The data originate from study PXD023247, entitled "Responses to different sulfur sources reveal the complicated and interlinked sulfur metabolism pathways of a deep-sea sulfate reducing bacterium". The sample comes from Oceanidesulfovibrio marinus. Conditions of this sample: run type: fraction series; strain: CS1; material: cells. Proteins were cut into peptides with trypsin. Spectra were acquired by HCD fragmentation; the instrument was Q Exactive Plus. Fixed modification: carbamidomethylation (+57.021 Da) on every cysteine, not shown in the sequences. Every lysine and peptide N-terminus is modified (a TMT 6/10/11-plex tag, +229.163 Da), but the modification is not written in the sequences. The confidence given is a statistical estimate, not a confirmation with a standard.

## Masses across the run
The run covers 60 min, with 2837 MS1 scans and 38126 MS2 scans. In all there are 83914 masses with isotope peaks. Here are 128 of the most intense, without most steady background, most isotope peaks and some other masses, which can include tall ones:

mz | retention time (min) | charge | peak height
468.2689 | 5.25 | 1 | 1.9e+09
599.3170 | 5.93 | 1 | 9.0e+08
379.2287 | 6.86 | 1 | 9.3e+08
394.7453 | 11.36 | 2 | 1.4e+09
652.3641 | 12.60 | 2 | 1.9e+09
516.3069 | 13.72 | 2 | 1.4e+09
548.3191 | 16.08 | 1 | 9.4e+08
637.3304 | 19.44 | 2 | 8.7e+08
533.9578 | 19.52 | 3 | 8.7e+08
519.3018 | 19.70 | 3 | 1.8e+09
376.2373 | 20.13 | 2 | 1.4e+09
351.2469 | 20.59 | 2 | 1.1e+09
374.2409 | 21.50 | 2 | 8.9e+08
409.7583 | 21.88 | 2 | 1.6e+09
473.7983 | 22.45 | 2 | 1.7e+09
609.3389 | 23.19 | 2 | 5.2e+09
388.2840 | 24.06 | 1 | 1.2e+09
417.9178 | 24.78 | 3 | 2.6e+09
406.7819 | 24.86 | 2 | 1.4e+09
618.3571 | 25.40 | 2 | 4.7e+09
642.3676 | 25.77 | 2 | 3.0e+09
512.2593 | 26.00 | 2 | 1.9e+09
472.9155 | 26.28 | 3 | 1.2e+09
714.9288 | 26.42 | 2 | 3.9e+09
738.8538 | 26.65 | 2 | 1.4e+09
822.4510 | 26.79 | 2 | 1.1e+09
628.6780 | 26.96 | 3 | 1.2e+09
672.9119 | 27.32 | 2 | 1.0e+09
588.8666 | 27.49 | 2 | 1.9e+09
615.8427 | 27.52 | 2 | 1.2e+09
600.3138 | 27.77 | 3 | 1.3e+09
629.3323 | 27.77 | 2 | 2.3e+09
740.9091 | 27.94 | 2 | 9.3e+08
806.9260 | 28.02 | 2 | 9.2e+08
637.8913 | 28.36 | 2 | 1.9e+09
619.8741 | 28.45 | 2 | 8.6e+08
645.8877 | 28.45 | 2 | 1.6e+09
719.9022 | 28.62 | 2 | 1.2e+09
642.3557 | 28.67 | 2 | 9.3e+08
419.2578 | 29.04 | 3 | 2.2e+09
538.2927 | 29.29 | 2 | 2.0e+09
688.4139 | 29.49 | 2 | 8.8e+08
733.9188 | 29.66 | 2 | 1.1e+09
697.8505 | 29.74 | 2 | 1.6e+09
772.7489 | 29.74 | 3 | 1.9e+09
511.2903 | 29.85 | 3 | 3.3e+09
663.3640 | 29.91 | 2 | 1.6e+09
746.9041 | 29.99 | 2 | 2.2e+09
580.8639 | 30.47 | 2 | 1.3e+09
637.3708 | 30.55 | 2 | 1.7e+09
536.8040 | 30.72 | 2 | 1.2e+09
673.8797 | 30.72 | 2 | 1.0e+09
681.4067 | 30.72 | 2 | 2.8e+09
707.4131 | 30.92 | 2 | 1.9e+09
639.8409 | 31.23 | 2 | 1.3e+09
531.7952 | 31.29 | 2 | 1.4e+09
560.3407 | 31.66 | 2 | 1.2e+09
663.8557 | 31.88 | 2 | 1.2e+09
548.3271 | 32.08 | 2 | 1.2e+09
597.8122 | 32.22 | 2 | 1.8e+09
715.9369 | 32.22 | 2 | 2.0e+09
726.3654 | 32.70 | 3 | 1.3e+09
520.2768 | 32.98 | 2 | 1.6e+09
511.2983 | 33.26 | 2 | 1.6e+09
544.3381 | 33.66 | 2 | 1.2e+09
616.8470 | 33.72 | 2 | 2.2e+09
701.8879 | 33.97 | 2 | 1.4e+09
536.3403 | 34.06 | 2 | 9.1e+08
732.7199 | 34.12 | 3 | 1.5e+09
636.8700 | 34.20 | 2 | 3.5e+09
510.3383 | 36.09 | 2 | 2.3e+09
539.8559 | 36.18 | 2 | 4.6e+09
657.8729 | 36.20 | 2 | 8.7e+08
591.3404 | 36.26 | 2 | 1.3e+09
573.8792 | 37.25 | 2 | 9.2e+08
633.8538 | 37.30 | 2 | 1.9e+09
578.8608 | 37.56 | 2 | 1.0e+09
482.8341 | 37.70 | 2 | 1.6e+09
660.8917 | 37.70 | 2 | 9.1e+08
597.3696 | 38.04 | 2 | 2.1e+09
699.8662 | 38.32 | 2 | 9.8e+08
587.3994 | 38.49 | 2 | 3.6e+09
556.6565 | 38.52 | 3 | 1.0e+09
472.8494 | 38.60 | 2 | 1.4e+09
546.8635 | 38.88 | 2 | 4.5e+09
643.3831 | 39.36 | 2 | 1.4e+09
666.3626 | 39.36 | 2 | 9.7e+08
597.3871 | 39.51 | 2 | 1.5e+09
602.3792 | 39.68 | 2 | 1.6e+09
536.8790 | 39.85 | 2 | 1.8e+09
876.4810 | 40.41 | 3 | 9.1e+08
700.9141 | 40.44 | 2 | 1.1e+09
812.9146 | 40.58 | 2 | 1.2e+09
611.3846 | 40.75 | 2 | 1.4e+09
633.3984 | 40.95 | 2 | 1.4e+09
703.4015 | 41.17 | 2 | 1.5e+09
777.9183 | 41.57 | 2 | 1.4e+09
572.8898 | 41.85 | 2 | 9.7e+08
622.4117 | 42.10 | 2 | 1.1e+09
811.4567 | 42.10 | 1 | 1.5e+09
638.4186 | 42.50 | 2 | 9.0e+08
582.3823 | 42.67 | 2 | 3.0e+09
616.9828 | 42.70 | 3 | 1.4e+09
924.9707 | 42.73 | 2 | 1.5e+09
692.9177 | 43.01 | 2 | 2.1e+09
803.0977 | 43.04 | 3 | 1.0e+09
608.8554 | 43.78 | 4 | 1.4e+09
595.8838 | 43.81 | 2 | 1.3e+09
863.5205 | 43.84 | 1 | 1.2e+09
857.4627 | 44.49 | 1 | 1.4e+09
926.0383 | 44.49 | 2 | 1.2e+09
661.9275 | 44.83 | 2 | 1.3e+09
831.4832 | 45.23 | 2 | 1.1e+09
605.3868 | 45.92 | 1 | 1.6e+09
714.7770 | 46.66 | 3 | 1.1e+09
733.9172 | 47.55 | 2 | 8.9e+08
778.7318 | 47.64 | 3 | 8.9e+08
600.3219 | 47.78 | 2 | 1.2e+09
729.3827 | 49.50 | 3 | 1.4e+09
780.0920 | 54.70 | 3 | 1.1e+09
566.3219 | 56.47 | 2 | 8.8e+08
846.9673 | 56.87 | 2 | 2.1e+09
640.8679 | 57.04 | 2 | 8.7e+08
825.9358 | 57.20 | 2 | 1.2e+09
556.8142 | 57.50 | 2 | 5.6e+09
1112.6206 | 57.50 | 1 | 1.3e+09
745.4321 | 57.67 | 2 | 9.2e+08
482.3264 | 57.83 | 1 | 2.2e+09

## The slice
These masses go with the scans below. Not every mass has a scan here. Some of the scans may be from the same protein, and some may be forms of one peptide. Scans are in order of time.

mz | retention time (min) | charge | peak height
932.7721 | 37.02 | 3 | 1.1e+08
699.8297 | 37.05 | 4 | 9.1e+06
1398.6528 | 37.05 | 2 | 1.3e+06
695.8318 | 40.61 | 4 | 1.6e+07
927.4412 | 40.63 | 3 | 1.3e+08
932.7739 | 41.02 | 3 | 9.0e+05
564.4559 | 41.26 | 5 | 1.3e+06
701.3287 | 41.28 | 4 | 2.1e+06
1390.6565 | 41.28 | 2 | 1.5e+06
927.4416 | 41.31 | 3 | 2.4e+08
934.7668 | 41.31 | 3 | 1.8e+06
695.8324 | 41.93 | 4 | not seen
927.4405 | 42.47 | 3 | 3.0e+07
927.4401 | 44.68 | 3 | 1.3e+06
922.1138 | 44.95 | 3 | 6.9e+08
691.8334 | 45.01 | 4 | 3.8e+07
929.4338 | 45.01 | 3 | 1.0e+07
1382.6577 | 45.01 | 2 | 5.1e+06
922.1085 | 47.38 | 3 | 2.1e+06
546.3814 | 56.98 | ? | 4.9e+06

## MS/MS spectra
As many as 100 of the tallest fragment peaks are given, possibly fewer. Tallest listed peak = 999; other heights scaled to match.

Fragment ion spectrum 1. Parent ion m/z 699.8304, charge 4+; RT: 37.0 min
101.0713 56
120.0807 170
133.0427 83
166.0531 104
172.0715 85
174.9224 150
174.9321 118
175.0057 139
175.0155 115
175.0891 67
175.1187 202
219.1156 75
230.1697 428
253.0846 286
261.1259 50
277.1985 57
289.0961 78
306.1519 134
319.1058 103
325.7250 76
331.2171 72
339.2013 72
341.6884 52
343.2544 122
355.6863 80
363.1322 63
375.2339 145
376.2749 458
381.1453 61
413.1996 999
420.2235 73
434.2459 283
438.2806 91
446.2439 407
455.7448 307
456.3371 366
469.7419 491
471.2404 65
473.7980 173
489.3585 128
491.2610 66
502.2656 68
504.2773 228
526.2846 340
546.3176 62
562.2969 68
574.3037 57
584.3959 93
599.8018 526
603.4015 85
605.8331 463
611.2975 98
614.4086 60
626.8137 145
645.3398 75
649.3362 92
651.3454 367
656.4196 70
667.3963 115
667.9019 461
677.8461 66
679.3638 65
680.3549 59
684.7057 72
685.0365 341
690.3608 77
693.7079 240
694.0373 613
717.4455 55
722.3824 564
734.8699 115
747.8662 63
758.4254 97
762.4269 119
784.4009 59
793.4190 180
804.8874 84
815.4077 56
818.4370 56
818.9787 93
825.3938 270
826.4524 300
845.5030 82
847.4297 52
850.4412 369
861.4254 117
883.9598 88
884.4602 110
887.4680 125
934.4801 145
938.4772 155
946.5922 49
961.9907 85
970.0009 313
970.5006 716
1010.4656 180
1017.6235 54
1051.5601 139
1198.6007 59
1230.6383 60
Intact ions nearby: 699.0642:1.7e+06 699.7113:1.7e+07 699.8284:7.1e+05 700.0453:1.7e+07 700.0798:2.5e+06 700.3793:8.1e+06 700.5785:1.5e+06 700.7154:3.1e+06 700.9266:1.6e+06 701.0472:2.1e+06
Identified fragments:
413.20 b5++
722.38 y6
599.80 b8++
469.74 b6++
230.17 tag ion
850.44 y8
651.35 y5
526.28 b7++
825.39 b5
504.28 y4
175.12 y1
793.42 y7
1010.47 y9
120.08 Imm-F
938.48 b6
375.23 y3
1051.56 b7
306.15 b3++
734.87 b12++
319.11 internal-M[Oxidation]GN
611.30 b3
649.34 b9++
172.07 internal-GGG
133.04 Imm-C(cam)
355.69 b4++
289.10 internal-CGA
331.22 a1
677.85 b10++
1198.60 b8
Top hit: EHDVDILM[Oxidation]VGGGM[Oxidation]GNCGAAFETVR (0.99)

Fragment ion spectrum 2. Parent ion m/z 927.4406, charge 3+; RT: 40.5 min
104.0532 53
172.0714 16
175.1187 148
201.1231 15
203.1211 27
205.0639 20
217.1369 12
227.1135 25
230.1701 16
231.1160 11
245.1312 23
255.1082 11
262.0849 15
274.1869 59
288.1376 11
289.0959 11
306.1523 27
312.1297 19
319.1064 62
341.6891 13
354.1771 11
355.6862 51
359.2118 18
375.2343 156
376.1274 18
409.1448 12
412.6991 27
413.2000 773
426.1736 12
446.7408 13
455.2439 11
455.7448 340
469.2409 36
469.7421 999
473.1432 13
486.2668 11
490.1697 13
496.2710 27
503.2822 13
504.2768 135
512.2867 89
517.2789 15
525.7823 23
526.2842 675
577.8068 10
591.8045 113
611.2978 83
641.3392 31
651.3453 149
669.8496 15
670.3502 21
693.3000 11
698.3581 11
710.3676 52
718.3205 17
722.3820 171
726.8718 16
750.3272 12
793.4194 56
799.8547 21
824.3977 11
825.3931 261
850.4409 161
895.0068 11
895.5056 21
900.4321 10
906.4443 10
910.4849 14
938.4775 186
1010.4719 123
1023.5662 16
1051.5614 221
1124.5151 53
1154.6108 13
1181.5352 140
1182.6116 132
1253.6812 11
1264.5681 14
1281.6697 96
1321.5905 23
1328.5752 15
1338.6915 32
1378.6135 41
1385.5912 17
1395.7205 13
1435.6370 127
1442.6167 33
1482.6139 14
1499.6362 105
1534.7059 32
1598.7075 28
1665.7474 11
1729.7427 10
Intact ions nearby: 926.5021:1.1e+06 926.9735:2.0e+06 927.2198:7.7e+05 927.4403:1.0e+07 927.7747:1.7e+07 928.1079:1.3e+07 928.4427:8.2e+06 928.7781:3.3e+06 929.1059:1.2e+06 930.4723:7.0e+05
Relative to scan 1, the neutral mass is about 15.99 Da lighter. Recurring here: that scan's y1, y3, y4, y5, y6, y7, y8 and y9. Shifted by that mass, divided by the ion's charge: that scan's b8 to 1182.61, b8++ to 591.80, b9++ to 641.34, b10++ to 669.85, b12++ to 726.87.
Identified fragments:
469.74 b6++
413.20 b5++
526.28 b7++
825.39 b5
1051.56 b7
938.48 b6
722.38 y6
850.44 y8
375.23 y3
651.35 y5
175.12 y1
1181.54 y11
504.28 y4
1182.61 b8
1435.64 y15-CH4SO
1010.47 y9
591.80 b8++
1499.64 y15
1281.67 b9
611.30 b3
319.11 internal-M[Oxidation]GN
274.19 y2
793.42 y7
1124.52 y10
104.05 Imm-M
710.37 b4
355.69 b4++
1378.61 y14-CH4SO
1442.62 y14
1338.69 b10
1534.71 y16-CH4SO
641.34 b9++
1598.71 y16
306.15 b3++
496.27 b2
203.12 internal-MV-CO
1321.59 y13-CH4SO
245.13 internal-LM
670.35 b10++ iso1
799.85 y16++
205.06 internal-GM[Oxidation]
376.13 internal-GM[Oxidation]GN
359.21 b1
1385.59 y13
718.32 y15-CH4SO++
230.17 tag ion
726.87 b12++
1023.57 a7
172.07 internal-GN
201.12 internal-TV
517.28 b7-H2O++
262.08 internal-GGM[Oxidation]
669.85 b10++
1328.58 y12
1264.57 y12-CH4SO
1482.61 y15-NH3
910.48 a6
1395.72 b11
1154.61 a8
750.33 y15++
217.14 internal-LM-CO
486.27 y4-H2O
289.10 internal-CGA
288.14 internal-MVG
231.12 internal-MV
698.36 b11++
693.30 y13++
1253.68 a9
1665.75 y17-CH4SO
1729.74 y17
Top hit: EHDVDILMVGGGM[Oxidation]GNCGAAFETVR (0.99)

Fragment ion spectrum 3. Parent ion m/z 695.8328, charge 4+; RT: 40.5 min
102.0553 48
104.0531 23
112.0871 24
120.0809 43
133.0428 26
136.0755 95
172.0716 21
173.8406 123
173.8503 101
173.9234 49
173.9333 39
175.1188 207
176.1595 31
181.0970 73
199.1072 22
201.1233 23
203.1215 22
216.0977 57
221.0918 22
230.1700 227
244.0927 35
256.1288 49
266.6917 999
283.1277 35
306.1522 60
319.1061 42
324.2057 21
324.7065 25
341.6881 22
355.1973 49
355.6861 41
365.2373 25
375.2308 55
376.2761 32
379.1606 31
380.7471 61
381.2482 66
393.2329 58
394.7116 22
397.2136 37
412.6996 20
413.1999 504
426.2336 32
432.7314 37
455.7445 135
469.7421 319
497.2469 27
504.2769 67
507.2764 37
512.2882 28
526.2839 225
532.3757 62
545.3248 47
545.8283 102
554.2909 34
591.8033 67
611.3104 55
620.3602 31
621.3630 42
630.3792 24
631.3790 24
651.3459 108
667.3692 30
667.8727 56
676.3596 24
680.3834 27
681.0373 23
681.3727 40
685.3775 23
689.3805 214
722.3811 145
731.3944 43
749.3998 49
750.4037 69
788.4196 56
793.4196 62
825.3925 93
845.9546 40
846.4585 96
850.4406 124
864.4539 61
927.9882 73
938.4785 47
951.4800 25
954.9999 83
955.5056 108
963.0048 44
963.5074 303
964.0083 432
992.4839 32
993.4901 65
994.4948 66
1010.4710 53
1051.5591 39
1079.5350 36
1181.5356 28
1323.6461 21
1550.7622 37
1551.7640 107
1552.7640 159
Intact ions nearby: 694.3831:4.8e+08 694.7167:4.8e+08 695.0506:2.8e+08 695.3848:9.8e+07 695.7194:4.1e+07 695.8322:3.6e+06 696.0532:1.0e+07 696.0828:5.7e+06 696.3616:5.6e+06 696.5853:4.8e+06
Same neutral mass as scan 2, in a different charge state and at about the same time. Shared peaks include scan 2's y3, y4, y5, y6, y7, y8, y9 and y11.
Identified fragments:
413.20 b5++
469.74 b6++
230.17 tag ion
526.28 b7++
175.12 y1
722.38 y6
850.44 y8
651.35 y5
825.39 b5
504.28 y4
591.80 b8++
793.42 y7
306.15 b3++
375.23 y3
1010.47 y9
102.06 Imm-E
938.48 b6
120.08 Imm-F
319.11 internal-M[Oxidation]GN
355.69 b4++
1051.56 b7
397.21 y7++
1181.54 y11
133.04 Imm-C(cam)
112.09 Imm-R-NH3
104.05 Imm-M
172.07 internal-GGG
Top hit: EHDVDILMVGGGM[Oxidation]GNCGAAFETVR (0.90) / EHDVDILM[Oxidation]VGGGMGNCGAAFETVR (0.05)

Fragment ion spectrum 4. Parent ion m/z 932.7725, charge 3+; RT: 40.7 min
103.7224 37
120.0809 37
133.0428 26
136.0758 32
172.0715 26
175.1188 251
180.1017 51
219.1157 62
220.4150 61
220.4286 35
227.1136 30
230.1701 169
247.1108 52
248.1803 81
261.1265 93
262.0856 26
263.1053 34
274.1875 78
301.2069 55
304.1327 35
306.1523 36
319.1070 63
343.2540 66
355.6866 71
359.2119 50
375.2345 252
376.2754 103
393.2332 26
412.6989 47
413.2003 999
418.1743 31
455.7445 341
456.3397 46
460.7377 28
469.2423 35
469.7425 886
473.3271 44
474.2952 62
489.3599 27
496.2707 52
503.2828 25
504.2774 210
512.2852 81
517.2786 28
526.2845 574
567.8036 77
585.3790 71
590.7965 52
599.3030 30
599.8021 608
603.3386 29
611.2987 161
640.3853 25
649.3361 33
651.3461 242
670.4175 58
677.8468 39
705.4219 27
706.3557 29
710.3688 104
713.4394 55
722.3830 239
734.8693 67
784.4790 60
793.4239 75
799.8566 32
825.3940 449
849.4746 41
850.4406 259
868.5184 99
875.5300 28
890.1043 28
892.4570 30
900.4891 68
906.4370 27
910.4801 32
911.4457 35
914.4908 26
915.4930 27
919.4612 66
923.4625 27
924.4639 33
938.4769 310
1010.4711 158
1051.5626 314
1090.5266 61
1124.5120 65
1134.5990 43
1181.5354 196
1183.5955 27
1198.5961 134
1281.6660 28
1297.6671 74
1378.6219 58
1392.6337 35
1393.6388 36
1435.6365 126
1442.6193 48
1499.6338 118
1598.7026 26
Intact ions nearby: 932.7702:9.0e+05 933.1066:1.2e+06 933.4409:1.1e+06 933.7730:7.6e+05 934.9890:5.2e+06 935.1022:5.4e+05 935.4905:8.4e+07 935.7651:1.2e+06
Same neutral mass as scan 1, in a different charge state, but 4 min later. The peaks in common include scan 1's y1, y3, y4, y5, y6, y7, y8 and y9.
Identified fragments:
413.20 b5++
469.74 b6++
599.80 b8++
526.28 b7++
825.39 b5
1051.56 b7
938.48 b6
850.44 y8
375.23 y3
175.12 y1
651.35 y5
722.38 y6
504.28 y4
1181.54 y11
230.17 tag ion
611.30 b3
1010.47 y9
1198.60 b8
1435.64 y15-CH4SO
1499.63 y15
710.37 b4
261.13 internal-LM[Oxidation]
274.19 y2
793.42 y7
1297.67 b9
355.69 b4++
734.87 b12++
1124.51 y10
319.11 internal-M[Oxidation]GN
219.12 internal-M[Oxidation]V-CO
1378.62 y14-CH4SO
496.27 b2
247.11 internal-M[Oxidation]V
590.80 b8-H2O++
359.21 b1
1442.62 y14
1134.60 b8-CH4SO
677.85 b10++
120.08 Imm-F
306.15 b3++
304.13 internal-M[Oxidation]VG
649.34 b9++
799.86 y16++
910.48 a6
706.36 b11++
517.28 b7-H2O++
460.74 b6-H2O++
1598.70 y16
262.09 internal-GGM[Oxidation]
172.07 internal-GN
133.04 Imm-C(cam)
Top hit: EHDVDILM[Oxidation]VGGGM[Oxidation]GNCGAAFETVR (0.99)

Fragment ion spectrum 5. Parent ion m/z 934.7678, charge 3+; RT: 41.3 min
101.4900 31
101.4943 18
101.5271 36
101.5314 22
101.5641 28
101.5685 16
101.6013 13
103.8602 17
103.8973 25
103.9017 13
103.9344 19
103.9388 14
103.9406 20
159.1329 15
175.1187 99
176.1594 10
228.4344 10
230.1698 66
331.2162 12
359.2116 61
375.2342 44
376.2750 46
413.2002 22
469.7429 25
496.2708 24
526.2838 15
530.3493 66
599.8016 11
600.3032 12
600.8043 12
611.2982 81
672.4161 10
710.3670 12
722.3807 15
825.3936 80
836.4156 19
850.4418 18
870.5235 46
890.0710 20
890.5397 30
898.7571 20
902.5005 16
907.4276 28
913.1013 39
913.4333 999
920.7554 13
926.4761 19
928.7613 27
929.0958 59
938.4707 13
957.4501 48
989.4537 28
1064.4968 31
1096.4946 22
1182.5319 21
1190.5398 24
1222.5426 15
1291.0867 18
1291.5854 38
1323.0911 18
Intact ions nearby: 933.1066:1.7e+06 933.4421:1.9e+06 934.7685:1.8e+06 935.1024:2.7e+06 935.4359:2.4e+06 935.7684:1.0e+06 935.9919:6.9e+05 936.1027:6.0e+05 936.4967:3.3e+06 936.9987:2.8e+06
Identified fragments: none
Top hit: none found

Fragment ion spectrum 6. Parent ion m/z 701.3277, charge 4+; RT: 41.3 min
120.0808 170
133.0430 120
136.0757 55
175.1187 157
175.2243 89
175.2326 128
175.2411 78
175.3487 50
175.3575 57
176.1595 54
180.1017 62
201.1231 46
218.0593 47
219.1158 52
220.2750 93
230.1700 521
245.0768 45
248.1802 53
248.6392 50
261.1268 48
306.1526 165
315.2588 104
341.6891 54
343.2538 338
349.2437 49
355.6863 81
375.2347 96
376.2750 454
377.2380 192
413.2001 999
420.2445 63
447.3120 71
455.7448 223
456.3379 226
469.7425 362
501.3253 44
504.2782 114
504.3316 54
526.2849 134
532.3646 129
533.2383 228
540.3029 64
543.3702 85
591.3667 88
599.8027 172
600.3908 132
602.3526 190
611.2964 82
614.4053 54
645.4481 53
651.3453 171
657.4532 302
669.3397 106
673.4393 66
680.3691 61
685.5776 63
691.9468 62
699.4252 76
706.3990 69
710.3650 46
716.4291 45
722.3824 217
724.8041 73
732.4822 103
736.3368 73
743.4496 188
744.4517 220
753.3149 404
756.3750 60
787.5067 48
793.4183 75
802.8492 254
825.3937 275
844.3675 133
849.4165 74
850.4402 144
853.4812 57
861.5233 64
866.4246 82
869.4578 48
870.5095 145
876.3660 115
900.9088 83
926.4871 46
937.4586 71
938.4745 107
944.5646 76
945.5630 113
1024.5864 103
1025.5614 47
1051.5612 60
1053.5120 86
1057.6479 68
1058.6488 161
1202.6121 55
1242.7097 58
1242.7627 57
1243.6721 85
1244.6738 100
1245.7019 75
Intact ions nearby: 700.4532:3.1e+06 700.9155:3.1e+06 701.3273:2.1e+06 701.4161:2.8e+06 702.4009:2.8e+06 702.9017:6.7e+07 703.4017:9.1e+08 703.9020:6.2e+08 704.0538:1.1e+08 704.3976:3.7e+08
Identified fragments: none
Top hit: unassigned

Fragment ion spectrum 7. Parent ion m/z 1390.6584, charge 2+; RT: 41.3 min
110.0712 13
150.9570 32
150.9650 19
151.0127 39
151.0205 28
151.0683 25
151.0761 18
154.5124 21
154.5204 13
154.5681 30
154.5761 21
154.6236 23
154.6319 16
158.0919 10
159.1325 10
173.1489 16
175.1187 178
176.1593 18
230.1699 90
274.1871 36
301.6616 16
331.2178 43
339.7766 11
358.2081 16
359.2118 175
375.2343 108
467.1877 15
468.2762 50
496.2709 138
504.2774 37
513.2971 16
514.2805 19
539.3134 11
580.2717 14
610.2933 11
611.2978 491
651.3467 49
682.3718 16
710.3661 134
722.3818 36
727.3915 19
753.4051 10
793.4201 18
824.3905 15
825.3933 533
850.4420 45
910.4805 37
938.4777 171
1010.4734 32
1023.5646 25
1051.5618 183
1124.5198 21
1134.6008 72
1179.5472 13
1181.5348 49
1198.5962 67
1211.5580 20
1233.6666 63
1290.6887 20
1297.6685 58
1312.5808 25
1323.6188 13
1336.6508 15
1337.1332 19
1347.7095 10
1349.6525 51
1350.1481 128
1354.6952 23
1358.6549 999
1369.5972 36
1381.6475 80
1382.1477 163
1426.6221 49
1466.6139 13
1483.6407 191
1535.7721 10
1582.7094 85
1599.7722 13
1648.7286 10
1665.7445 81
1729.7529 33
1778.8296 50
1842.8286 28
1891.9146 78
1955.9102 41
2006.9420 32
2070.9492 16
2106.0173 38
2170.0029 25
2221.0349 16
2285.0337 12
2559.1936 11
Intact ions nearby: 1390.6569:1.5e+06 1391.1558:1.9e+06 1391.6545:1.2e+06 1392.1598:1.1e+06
Same neutral mass as scan 3, at another charge. A modification may sit on another residue here, which would move the fragments between the two sites. Recurring here: that scan's y3, y4, y5, y6, y7, y8, y9 and y11.
Identified fragments:
1358.65 precursor-CH4SO++
825.39 b5
611.30 b3
1483.64 y15
1051.56 b7
175.12 y1
359.21 b1
938.48 b6
1382.15 precursor-NH3++
496.27 b2
710.37 b4
375.23 y3
230.17 tag ion
1582.71 y16
1665.74 y17-CH4SO
1381.65 precursor-H2O++
1891.91 y19-CH4SO
1134.60 b8-CH4SO
1198.60 b8
1233.67 b9-CH4SO
1297.67 b9
468.28 a2
1778.83 y18-CH4SO
651.35 y5
1181.53 y11
1426.62 y14
850.44 y8
331.22 a1
1955.91 y19
2106.02 y21-CH4SO
910.48 a6
504.28 y4
274.19 y2
722.38 y6
1369.60 y13
1729.75 y17
1010.47 y9
2006.94 y20-CH4SO
1842.83 y18
2170.00 y21
1312.58 y12
1023.56 a7
1354.70 b10
1124.52 y10
1290.69 b10-CH4SO
1211.56 y23++
793.42 y7
358.21 y3-NH3
2070.95 y20
682.37 a4
2221.03 y22-CH4SO
467.19 internal-HDVD
110.07 Imm-H
1466.61 y15-NH3
1179.55 y23-CH4SO++
1599.77 b13
2285.03 y22
1347.71 b11-CH4SO
158.09 y1-NH3
1535.77 b13-CH4SO
Top hit: EHDVDILM[Oxidation]VGGGMGNCGAAFETVR (0.99)

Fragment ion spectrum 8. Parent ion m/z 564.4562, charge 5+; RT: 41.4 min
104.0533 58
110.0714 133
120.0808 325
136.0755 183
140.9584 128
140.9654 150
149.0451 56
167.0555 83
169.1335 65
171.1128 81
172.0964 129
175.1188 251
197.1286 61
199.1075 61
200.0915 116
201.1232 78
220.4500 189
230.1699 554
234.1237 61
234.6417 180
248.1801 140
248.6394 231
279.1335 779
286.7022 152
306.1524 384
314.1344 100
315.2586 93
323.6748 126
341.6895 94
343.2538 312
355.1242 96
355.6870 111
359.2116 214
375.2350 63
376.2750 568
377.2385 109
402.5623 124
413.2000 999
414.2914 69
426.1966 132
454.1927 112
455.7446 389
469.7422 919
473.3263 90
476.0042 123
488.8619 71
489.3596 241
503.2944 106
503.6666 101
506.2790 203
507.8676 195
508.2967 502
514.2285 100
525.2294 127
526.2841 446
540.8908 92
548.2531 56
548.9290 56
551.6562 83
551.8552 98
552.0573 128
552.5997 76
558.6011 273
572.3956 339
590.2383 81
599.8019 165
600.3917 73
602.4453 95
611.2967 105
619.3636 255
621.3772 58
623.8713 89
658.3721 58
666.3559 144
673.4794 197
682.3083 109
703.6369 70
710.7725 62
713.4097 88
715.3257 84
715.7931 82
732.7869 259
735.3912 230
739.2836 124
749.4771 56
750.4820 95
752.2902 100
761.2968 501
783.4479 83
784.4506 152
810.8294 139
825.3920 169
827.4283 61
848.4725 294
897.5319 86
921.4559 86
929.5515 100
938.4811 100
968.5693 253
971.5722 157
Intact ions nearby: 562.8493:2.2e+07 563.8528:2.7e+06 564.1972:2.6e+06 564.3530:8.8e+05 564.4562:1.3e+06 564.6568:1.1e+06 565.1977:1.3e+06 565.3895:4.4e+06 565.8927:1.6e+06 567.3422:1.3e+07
Compared with scan 4, this peptide measures about 21.95 Da heavier. Recurring here: scan 4's b5, b5++, b6, b6++, b7++, b8++, y1 and y3. Shifted by that mass, divided by the ion's charge: that scan's y16++ to 810.83.
Identified fragments:
413.20 b5++
469.74 b6++
230.17 tag ion
761.30 y15++
526.28 b7++
306.15 b3++
120.08 Imm-F
732.79 y14++
175.12 y1
248.64 b2++
359.21 b1
825.39 b5
599.80 b8++
810.83 y16++
110.07 Imm-H
552.06 precursor-CH4SO^5 iso2
355.69 b4++
611.30 b3
752.29 y15-H2O++
938.48 b6
551.86 precursor-CH4SO^5 iso1
551.66 precursor-CH4SO^5
375.24 y3
104.05 Imm-M
Top hit: EHDVDILM[Oxidation]VGGGMGNCGAAFETVR + a calcium ion in place of two protons (+37.947 Da) (site open) (0.90)

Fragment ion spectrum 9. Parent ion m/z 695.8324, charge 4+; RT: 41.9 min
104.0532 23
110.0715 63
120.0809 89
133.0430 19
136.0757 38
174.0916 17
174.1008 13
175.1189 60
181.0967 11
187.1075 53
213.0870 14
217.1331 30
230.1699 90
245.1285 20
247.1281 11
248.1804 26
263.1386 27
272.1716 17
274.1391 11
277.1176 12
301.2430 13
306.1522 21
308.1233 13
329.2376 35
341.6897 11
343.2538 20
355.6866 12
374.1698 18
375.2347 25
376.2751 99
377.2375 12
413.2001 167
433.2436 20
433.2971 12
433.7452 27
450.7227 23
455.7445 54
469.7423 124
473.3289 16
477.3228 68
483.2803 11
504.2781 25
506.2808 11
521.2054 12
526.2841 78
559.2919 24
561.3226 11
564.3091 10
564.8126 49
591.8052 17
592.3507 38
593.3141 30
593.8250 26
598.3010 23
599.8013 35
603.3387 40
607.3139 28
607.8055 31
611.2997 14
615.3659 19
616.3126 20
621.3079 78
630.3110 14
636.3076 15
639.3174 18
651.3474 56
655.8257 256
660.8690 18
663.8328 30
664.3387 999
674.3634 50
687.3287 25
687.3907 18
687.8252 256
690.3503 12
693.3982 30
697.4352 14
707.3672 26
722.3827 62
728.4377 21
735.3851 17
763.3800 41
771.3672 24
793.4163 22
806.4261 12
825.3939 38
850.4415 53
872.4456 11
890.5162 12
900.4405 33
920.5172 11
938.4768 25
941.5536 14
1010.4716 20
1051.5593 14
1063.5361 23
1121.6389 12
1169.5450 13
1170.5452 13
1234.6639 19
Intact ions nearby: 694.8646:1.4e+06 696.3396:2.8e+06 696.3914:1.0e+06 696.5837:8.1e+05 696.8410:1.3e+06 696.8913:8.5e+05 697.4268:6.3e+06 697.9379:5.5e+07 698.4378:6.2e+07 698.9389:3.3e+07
The same neutral mass as scan 2, in a different charge state. A modification may sit on another residue here, which would move the fragments between the two sites. Shared peaks include that scan's y1, y3, y4, y5, y6, y7, y8 and y9.
Identified fragments:
413.20 b5++
469.74 b6++
230.17 tag ion
120.08 Imm-F
526.28 b7++
110.07 Imm-H
722.38 y6
175.12 y1
651.35 y5
850.44 y8
825.39 b5
599.80 b8++
504.28 y4
938.48 b6
375.23 y3
104.05 Imm-M
793.42 y7
306.15 b3++
1010.47 y9
133.04 Imm-C(cam)
611.30 b3
1051.56 b7
355.69 b4++
Top hit: EHDVDILM[Oxidation]VGGGMGNCGAAFETVR (0.55) / EHDVDILMVGGGM[Oxidation]GNCGAAFETVR (0.40)

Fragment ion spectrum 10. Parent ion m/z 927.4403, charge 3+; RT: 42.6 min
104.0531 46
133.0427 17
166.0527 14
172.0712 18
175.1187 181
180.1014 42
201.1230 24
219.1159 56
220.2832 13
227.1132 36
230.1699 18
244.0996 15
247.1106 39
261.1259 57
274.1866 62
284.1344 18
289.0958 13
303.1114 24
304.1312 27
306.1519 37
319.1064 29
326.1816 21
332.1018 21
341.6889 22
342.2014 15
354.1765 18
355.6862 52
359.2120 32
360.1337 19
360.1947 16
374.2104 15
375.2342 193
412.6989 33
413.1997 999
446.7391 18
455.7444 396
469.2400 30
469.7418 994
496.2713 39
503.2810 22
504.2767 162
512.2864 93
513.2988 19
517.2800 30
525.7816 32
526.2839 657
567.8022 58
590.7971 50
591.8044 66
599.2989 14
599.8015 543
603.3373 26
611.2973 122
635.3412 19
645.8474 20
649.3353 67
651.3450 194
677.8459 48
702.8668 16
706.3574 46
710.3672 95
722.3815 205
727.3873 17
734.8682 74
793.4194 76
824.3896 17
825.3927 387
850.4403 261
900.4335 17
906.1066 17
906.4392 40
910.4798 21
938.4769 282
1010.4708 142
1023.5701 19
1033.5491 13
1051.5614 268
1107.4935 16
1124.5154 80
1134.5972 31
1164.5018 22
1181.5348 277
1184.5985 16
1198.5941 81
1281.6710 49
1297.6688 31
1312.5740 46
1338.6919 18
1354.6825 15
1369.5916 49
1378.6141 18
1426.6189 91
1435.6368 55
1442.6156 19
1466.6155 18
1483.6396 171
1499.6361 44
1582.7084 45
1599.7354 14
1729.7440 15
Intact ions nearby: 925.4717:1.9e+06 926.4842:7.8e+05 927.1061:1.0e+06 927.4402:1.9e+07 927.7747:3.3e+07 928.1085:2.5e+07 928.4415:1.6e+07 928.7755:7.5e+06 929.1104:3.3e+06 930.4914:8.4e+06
Same precursor as scan 2, but 2 min later. A modification may sit on another residue here, which would move the fragments between the two sites. Shared peaks include that scan's y5, y6, y7, y8, y9, y10, y11 and y17.
Identified fragments:
413.20 b5++
469.74 b6++
526.28 b7++
599.80 b8++
825.39 b5
938.48 b6
1181.53 y11
1051.56 b7
850.44 y8
722.38 y6
651.35 y5
375.23 y3
175.12 y1
1483.64 y15
504.28 y4
1010.47 y9
611.30 b3
710.37 b4
1426.62 y14
1198.59 b8
1124.52 y10
793.42 y7
734.87 b12++
649.34 b9++
274.19 y2
261.13 internal-LM[Oxidation]
219.12 internal-M[Oxidation]V-CO
355.69 b4++
590.80 b8-H2O++
1369.59 y13
677.85 b10++
104.05 Imm-M
1312.57 y12
706.36 b11++
1582.71 y16
906.44 precursor-CH4SO+++ iso1
247.11 internal-M[Oxidation]V
496.27 b2
306.15 b3++
359.21 b1
1297.67 b9
1134.60 b8-CH4SO
517.28 b7-H2O++
304.13 internal-M[Oxidation]VG
201.12 internal-TV
303.11 internal-MGN
1164.50 y11-NH3
332.10 internal-GNC
910.48 a6
1023.57 a7
360.13 internal-GMGN
230.17 tag ion
1466.62 y15-NH3
172.07 internal-GN
133.04 Imm-C(cam)
906.11 precursor-CH4SO+++
360.19 internal-LM[Oxidation]V
1107.49 y10-NH3
342.20 internal-DIL
1729.74 y17
1354.68 b10
374.21 internal-ILM[Oxidation]
1033.55 b7-H2O
289.10 internal-CGA
Top hit: EHDVDILM[Oxidation]VGGGMGNCGAAFETVR (0.99)

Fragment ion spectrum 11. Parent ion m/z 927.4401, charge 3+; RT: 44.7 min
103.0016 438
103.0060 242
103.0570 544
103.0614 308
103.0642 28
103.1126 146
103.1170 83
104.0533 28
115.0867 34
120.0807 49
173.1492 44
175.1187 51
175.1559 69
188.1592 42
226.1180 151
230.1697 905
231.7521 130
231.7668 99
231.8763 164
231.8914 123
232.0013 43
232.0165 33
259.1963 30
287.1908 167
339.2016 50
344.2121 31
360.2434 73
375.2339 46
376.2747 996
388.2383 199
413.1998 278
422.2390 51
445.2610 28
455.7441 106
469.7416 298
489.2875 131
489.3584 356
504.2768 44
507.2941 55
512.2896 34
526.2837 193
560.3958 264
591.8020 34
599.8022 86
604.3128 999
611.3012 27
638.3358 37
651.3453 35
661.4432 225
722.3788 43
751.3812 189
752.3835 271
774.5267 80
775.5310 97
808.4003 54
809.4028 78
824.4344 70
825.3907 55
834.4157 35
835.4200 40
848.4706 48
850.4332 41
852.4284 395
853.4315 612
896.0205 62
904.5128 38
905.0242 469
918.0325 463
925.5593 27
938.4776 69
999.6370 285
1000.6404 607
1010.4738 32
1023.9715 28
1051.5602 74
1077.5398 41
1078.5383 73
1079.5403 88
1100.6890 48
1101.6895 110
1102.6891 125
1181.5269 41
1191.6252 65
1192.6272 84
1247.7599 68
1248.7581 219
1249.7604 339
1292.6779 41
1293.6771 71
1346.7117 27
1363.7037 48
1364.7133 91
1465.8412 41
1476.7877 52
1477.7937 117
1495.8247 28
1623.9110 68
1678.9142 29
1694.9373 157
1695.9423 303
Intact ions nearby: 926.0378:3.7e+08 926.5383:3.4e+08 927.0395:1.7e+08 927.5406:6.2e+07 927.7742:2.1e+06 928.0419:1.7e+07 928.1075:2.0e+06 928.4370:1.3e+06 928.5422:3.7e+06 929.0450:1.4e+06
Identified fragments:
230.17 tag ion
469.74 b6++
413.20 b5++
526.28 b7++
599.80 b8++
1051.56 b7
938.48 b6
825.39 b5
175.12 y1
120.08 Imm-F
375.23 y3
504.28 y4
722.38 y6
1181.53 y11
850.43 y8
651.35 y5
1010.47 y9
104.05 Imm-M
611.30 b3
Top hit: EHDVDILM[Oxidation]VGGGMGNCGAAFETVR (0.50) / EHDVDILMVGGGM[Oxidation]GNCGAAFETVR (0.40)
Probably co-isolated: GTTDFTPQLTALK [z=2] - y1 376.27, b2 388.24, b3 489.29, y2 489.36, y3 560.40, b4 604.31, y4 661.44, b5 751.38, y5 774.53, b6 852.43, y7 999.64, b8 1077.54, y8 1100.69, y9 1247.76

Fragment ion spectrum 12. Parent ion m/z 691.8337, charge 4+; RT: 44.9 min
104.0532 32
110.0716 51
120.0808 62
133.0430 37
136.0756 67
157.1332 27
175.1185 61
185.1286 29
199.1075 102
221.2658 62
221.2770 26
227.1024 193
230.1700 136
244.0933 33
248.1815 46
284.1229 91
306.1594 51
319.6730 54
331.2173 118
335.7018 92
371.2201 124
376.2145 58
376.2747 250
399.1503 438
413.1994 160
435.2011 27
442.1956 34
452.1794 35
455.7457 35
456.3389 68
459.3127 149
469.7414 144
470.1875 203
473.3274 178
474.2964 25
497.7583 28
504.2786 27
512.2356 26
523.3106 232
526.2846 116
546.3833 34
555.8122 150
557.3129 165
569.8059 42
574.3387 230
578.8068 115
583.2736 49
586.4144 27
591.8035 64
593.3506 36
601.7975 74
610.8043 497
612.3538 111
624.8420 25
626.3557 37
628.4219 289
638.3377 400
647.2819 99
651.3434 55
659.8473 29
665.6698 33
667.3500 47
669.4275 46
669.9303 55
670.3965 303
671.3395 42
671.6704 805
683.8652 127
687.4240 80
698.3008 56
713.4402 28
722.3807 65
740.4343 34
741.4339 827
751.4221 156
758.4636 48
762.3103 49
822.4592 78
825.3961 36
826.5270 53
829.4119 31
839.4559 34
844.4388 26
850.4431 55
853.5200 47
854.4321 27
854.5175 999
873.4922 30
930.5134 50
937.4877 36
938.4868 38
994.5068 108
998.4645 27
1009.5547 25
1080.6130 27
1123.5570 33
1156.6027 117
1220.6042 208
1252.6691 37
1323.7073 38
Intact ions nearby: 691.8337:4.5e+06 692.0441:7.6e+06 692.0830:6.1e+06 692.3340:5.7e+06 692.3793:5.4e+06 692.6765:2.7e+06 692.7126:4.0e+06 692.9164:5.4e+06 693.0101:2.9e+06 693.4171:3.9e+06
Against scan 10, this peptide measures about 15.99 Da lighter. The peaks in common include that scan's b5++, b6++, b7++, y1, y4, y5, y6 and y8. Shifted by that mass, divided by the ion's charge: scan 10's b8++ to 591.80.
Identified fragments:
413.20 b5++
469.74 b6++
230.17 tag ion
331.22 a1
526.28 b7++
722.38 y6
591.80 b8++
120.08 Imm-F
175.12 y1
651.34 y5
850.44 y8
110.07 Imm-H
133.04 Imm-C(cam)
825.40 b5
104.05 Imm-M
504.28 y4
Top hit: EHDVDILMVGGGMGNCGAAFETVR (0.90)

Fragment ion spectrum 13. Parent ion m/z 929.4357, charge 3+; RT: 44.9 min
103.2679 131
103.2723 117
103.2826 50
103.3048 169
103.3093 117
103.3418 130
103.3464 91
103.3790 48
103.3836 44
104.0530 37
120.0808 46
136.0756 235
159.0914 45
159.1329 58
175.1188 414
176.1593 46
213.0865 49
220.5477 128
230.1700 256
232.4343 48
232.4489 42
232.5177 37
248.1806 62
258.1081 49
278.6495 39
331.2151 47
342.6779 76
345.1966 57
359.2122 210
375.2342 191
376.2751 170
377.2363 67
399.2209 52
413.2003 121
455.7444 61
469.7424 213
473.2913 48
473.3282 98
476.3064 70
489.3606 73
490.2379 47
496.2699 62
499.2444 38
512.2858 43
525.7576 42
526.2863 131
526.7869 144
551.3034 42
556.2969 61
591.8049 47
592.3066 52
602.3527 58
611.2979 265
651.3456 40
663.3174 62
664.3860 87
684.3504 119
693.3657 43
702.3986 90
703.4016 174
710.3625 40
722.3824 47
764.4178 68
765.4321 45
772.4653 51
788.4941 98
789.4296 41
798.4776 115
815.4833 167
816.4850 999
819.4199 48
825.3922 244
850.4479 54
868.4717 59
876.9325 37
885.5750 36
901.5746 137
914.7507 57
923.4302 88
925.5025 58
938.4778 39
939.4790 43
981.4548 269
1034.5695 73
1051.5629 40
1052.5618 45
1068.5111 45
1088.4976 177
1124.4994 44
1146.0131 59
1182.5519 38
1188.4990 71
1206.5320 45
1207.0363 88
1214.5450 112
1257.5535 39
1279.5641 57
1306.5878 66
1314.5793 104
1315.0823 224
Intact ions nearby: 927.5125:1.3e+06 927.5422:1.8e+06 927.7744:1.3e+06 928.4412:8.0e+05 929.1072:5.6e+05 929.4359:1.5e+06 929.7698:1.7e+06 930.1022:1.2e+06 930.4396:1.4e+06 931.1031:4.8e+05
Identified fragments: none
Top hit: unknown

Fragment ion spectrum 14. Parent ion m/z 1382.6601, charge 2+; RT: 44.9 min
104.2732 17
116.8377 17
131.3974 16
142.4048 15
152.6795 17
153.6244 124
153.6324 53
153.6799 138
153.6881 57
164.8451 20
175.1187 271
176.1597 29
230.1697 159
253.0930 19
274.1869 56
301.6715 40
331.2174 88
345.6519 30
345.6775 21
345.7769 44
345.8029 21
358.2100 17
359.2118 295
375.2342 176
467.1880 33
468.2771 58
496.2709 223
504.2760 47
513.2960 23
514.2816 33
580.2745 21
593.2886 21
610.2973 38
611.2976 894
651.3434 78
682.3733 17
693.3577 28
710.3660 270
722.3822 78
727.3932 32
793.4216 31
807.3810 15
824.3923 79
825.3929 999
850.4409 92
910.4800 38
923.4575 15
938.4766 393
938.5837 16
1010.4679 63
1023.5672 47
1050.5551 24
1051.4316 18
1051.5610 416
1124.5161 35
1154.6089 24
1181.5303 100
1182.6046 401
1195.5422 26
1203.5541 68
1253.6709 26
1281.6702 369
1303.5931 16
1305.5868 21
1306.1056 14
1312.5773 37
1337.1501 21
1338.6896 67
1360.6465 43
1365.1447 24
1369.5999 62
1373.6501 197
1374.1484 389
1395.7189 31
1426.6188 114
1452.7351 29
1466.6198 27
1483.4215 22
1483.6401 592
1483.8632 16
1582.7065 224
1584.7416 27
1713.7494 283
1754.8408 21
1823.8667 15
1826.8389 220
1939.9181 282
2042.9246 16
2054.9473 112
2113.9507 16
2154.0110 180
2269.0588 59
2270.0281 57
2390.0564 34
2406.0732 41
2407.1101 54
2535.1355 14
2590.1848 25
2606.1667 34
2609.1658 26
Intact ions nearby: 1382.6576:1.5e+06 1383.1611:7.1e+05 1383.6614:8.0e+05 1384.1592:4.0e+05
The same neutral mass as scan 12, at another charge and at about the same time. Recurring here: that scan's b5, y1, y4, y5, y6 and y8.
Identified fragments:
825.39 b5
611.30 b3
1483.64 y15
1051.56 b7
1182.60 b8
938.48 b6
1374.15 precursor-NH3++
1281.67 b9
359.21 b1
1713.75 y17
1939.92 y19
175.12 y1
710.37 b4
1582.71 y16
496.27 b2
1826.84 y18
1373.65 precursor-H2O++
2154.01 y21
375.23 y3
230.17 tag ion
1426.62 y14
2054.95 y20
1181.53 y11
850.44 y8
331.22 a1
722.38 y6
651.34 y5
1203.55 y23++
1338.69 b10
1010.47 y9
1369.60 y13
468.28 a2
274.19 y2
1023.57 a7
504.28 y4
910.48 a6
1312.58 y12
1124.52 y10
2390.06 b21
467.19 internal-HDVD
793.42 y7
1395.72 b11
1452.74 b12
1466.62 y15-NH3
1195.54 b21++
1253.67 a9
2590.18 b23
1154.61 a8
593.29 b3-H2O
1754.84 b15
253.09 internal-HD
358.21 y3-NH3
682.37 a4
2113.95 b19
2042.92 b18
807.38 b5-H2O
Top hit: EHDVDILMVGGGMGNCGAAFETVR (0.99)

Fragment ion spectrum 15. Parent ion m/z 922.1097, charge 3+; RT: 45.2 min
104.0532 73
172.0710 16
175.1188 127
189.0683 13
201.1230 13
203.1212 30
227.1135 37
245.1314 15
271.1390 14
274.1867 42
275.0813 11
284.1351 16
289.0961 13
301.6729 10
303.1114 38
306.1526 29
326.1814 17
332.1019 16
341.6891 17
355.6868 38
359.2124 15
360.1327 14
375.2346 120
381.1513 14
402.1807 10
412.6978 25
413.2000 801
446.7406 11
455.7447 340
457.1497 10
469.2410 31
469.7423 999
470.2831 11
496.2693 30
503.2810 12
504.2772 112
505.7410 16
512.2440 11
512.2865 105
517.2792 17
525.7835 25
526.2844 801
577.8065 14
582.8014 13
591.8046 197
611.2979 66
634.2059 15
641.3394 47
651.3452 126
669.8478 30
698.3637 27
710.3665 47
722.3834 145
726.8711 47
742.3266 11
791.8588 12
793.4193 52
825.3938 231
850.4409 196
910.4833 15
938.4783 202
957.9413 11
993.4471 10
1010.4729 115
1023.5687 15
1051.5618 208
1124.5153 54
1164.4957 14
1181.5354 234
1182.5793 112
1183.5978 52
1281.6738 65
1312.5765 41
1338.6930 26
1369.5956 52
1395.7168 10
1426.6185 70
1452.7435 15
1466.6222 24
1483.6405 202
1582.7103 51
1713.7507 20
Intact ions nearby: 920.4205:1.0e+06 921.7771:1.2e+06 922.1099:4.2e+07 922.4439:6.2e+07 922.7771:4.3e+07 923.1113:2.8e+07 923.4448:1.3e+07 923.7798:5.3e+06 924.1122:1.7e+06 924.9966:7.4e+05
Same neutral mass as scan 12, at another charge and at about the same time. The peaks in common include that scan's b6++, b7++, b8++, y1, y4, y5, y6 and y8.
Identified fragments:
469.74 b6++
526.28 b7++
413.20 b5++
1181.54 y11
825.39 b5
1051.56 b7
1483.64 y15
938.48 b6
591.80 b8++
850.44 y8
722.38 y6
175.12 y1
651.35 y5
375.23 y3
1010.47 y9
504.28 y4
104.05 Imm-M
1426.62 y14
611.30 b3
1281.67 b9
1124.52 y10
793.42 y7
1369.60 y13
1582.71 y16
710.37 b4
641.34 b9++
726.87 b12++
274.19 y2
1312.58 y12
355.69 b4++
303.11 internal-MGN
496.27 b2
669.85 b10++
306.15 b3++
698.36 b11++
1338.69 b10
1466.62 y15-NH3
1713.75 y17
517.28 b7-H2O++
332.10 internal-GNC
172.07 internal-GN
505.74 y9++
1023.57 a7
359.21 b1
245.13 internal-LM
1452.74 b12
910.48 a6
360.13 internal-GMGN
271.14 internal-VGGG
289.10 internal-CGA
582.80 b8-H2O++
189.07 internal-GM
201.12 internal-TV
791.86 y16++
742.33 y15++
957.94 b16++
275.08 internal-NC
993.45 y9-NH3
1395.72 b11
Top hit: EHDVDILMVGGGMGNCGAAFETVR (0.99)

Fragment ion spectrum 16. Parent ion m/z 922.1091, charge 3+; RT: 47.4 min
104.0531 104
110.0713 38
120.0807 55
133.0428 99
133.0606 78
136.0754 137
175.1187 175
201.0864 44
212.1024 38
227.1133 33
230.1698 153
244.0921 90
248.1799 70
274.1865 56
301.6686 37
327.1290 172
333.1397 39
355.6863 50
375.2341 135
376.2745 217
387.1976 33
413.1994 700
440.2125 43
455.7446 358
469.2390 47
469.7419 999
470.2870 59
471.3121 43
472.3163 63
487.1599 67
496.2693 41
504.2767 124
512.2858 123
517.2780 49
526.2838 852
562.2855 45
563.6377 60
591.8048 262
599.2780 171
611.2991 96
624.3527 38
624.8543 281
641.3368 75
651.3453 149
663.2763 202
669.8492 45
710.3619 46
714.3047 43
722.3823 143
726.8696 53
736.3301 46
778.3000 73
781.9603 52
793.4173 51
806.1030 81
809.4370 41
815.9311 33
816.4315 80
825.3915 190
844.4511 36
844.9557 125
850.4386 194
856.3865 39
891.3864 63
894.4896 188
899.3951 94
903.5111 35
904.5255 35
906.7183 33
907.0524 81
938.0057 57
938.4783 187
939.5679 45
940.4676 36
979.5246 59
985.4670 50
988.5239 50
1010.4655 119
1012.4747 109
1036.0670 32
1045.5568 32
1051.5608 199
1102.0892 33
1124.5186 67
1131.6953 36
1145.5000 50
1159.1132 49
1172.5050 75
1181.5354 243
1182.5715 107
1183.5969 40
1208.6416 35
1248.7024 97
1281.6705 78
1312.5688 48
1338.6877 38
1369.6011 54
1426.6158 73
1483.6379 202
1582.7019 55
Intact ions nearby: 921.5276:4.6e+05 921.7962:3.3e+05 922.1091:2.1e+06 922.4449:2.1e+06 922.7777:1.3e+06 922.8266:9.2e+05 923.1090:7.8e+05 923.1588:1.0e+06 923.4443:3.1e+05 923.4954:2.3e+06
The same neutral mass as scan 14, at another charge, but 3 min later. Shared peaks include that scan's y9, y10, y11, y12, y13, y14, y15 and y16.
Identified fragments:
469.74 b6++
526.28 b7++
413.20 b5++
591.80 b8++
1181.54 y11
1483.64 y15
1051.56 b7
850.44 y8
825.39 b5
938.48 b6
175.12 y1
230.17 tag ion
651.35 y5
722.38 y6
375.23 y3
504.28 y4
1010.47 y9
104.05 Imm-M
133.04 Imm-C(cam)
611.30 b3
1281.67 b9
641.34 b9++
1426.62 y14
1124.52 y10
274.19 y2
1582.70 y16
120.08 Imm-F
1369.60 y13
726.87 b12++
793.42 y7
355.69 b4++
517.28 b7-H2O++
1312.57 y12
710.36 b4
669.85 b10++
496.27 b2
110.07 Imm-H
1338.69 b10
Top hit: EHDVDILMVGGGMGNCGAAFETVR (0.99)

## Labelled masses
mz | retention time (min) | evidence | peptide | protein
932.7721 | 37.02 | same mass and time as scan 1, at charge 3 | EHDVDILM[Oxidation]VGGGM[Oxidation]GNCGAAFETVR | Adenylyl-sulfate reductase subunit alpha (A0A6P1ZPA3)
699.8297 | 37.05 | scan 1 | EHDVDILM[Oxidation]VGGGM[Oxidation]GNCGAAFETVR | Adenylyl-sulfate reductase subunit alpha (A0A6P1ZPA3)
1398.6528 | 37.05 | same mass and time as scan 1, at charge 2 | EHDVDILM[Oxidation]VGGGM[Oxidation]GNCGAAFETVR | Adenylyl-sulfate reductase subunit alpha (A0A6P1ZPA3)
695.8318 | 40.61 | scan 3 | EHDVDILMVGGGM[Oxidation]GNCGAAFETVR (site uncertain) | Adenylyl-sulfate reductase subunit alpha (A0A6P1ZPA3)
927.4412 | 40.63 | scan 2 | EHDVDILMVGGGM[Oxidation]GNCGAAFETVR | Adenylyl-sulfate reductase subunit alpha (A0A6P1ZPA3)
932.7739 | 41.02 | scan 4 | EHDVDILM[Oxidation]VGGGM[Oxidation]GNCGAAFETVR | Adenylyl-sulfate reductase subunit alpha (A0A6P1ZPA3)
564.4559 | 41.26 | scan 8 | EHDVDILM[Oxidation]VGGGMGNCGAAFETVR with a calcium ion in place of two protons (+37.947 Da) (unlocalised) | Adenylyl-sulfate reductase subunit alpha (A0A6P1ZPA3)
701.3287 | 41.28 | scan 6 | unlabelled | -
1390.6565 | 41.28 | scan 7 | EHDVDILM[Oxidation]VGGGMGNCGAAFETVR | Adenylyl-sulfate reductase subunit alpha (A0A6P1ZPA3)
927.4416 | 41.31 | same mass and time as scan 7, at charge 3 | EHDVDILM[Oxidation]VGGGMGNCGAAFETVR | Adenylyl-sulfate reductase subunit alpha (A0A6P1ZPA3)
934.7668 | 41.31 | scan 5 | unlabelled | -
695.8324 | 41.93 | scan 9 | EHDVDILM[Oxidation]VGGGMGNCGAAFETVR (site uncertain) | Adenylyl-sulfate reductase subunit alpha (A0A6P1ZPA3)
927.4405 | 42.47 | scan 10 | EHDVDILM[Oxidation]VGGGMGNCGAAFETVR | Adenylyl-sulfate reductase subunit alpha (A0A6P1ZPA3)
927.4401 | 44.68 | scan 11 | EHDVDILM[Oxidation]VGGGMGNCGAAFETVR (site uncertain) | Adenylyl-sulfate reductase subunit alpha (A0A6P1ZPA3)
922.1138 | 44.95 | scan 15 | EHDVDILMVGGGMGNCGAAFETVR | Adenylyl-sulfate reductase subunit alpha (A0A6P1ZPA3)
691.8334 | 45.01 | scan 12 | EHDVDILMVGGGMGNCGAAFETVR | Adenylyl-sulfate reductase subunit alpha (A0A6P1ZPA3)
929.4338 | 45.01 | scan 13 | unlabelled | -
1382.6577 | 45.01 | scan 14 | EHDVDILMVGGGMGNCGAAFETVR | Adenylyl-sulfate reductase subunit alpha (A0A6P1ZPA3)
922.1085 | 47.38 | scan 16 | EHDVDILMVGGGMGNCGAAFETVR | Adenylyl-sulfate reductase subunit alpha (A0A6P1ZPA3)
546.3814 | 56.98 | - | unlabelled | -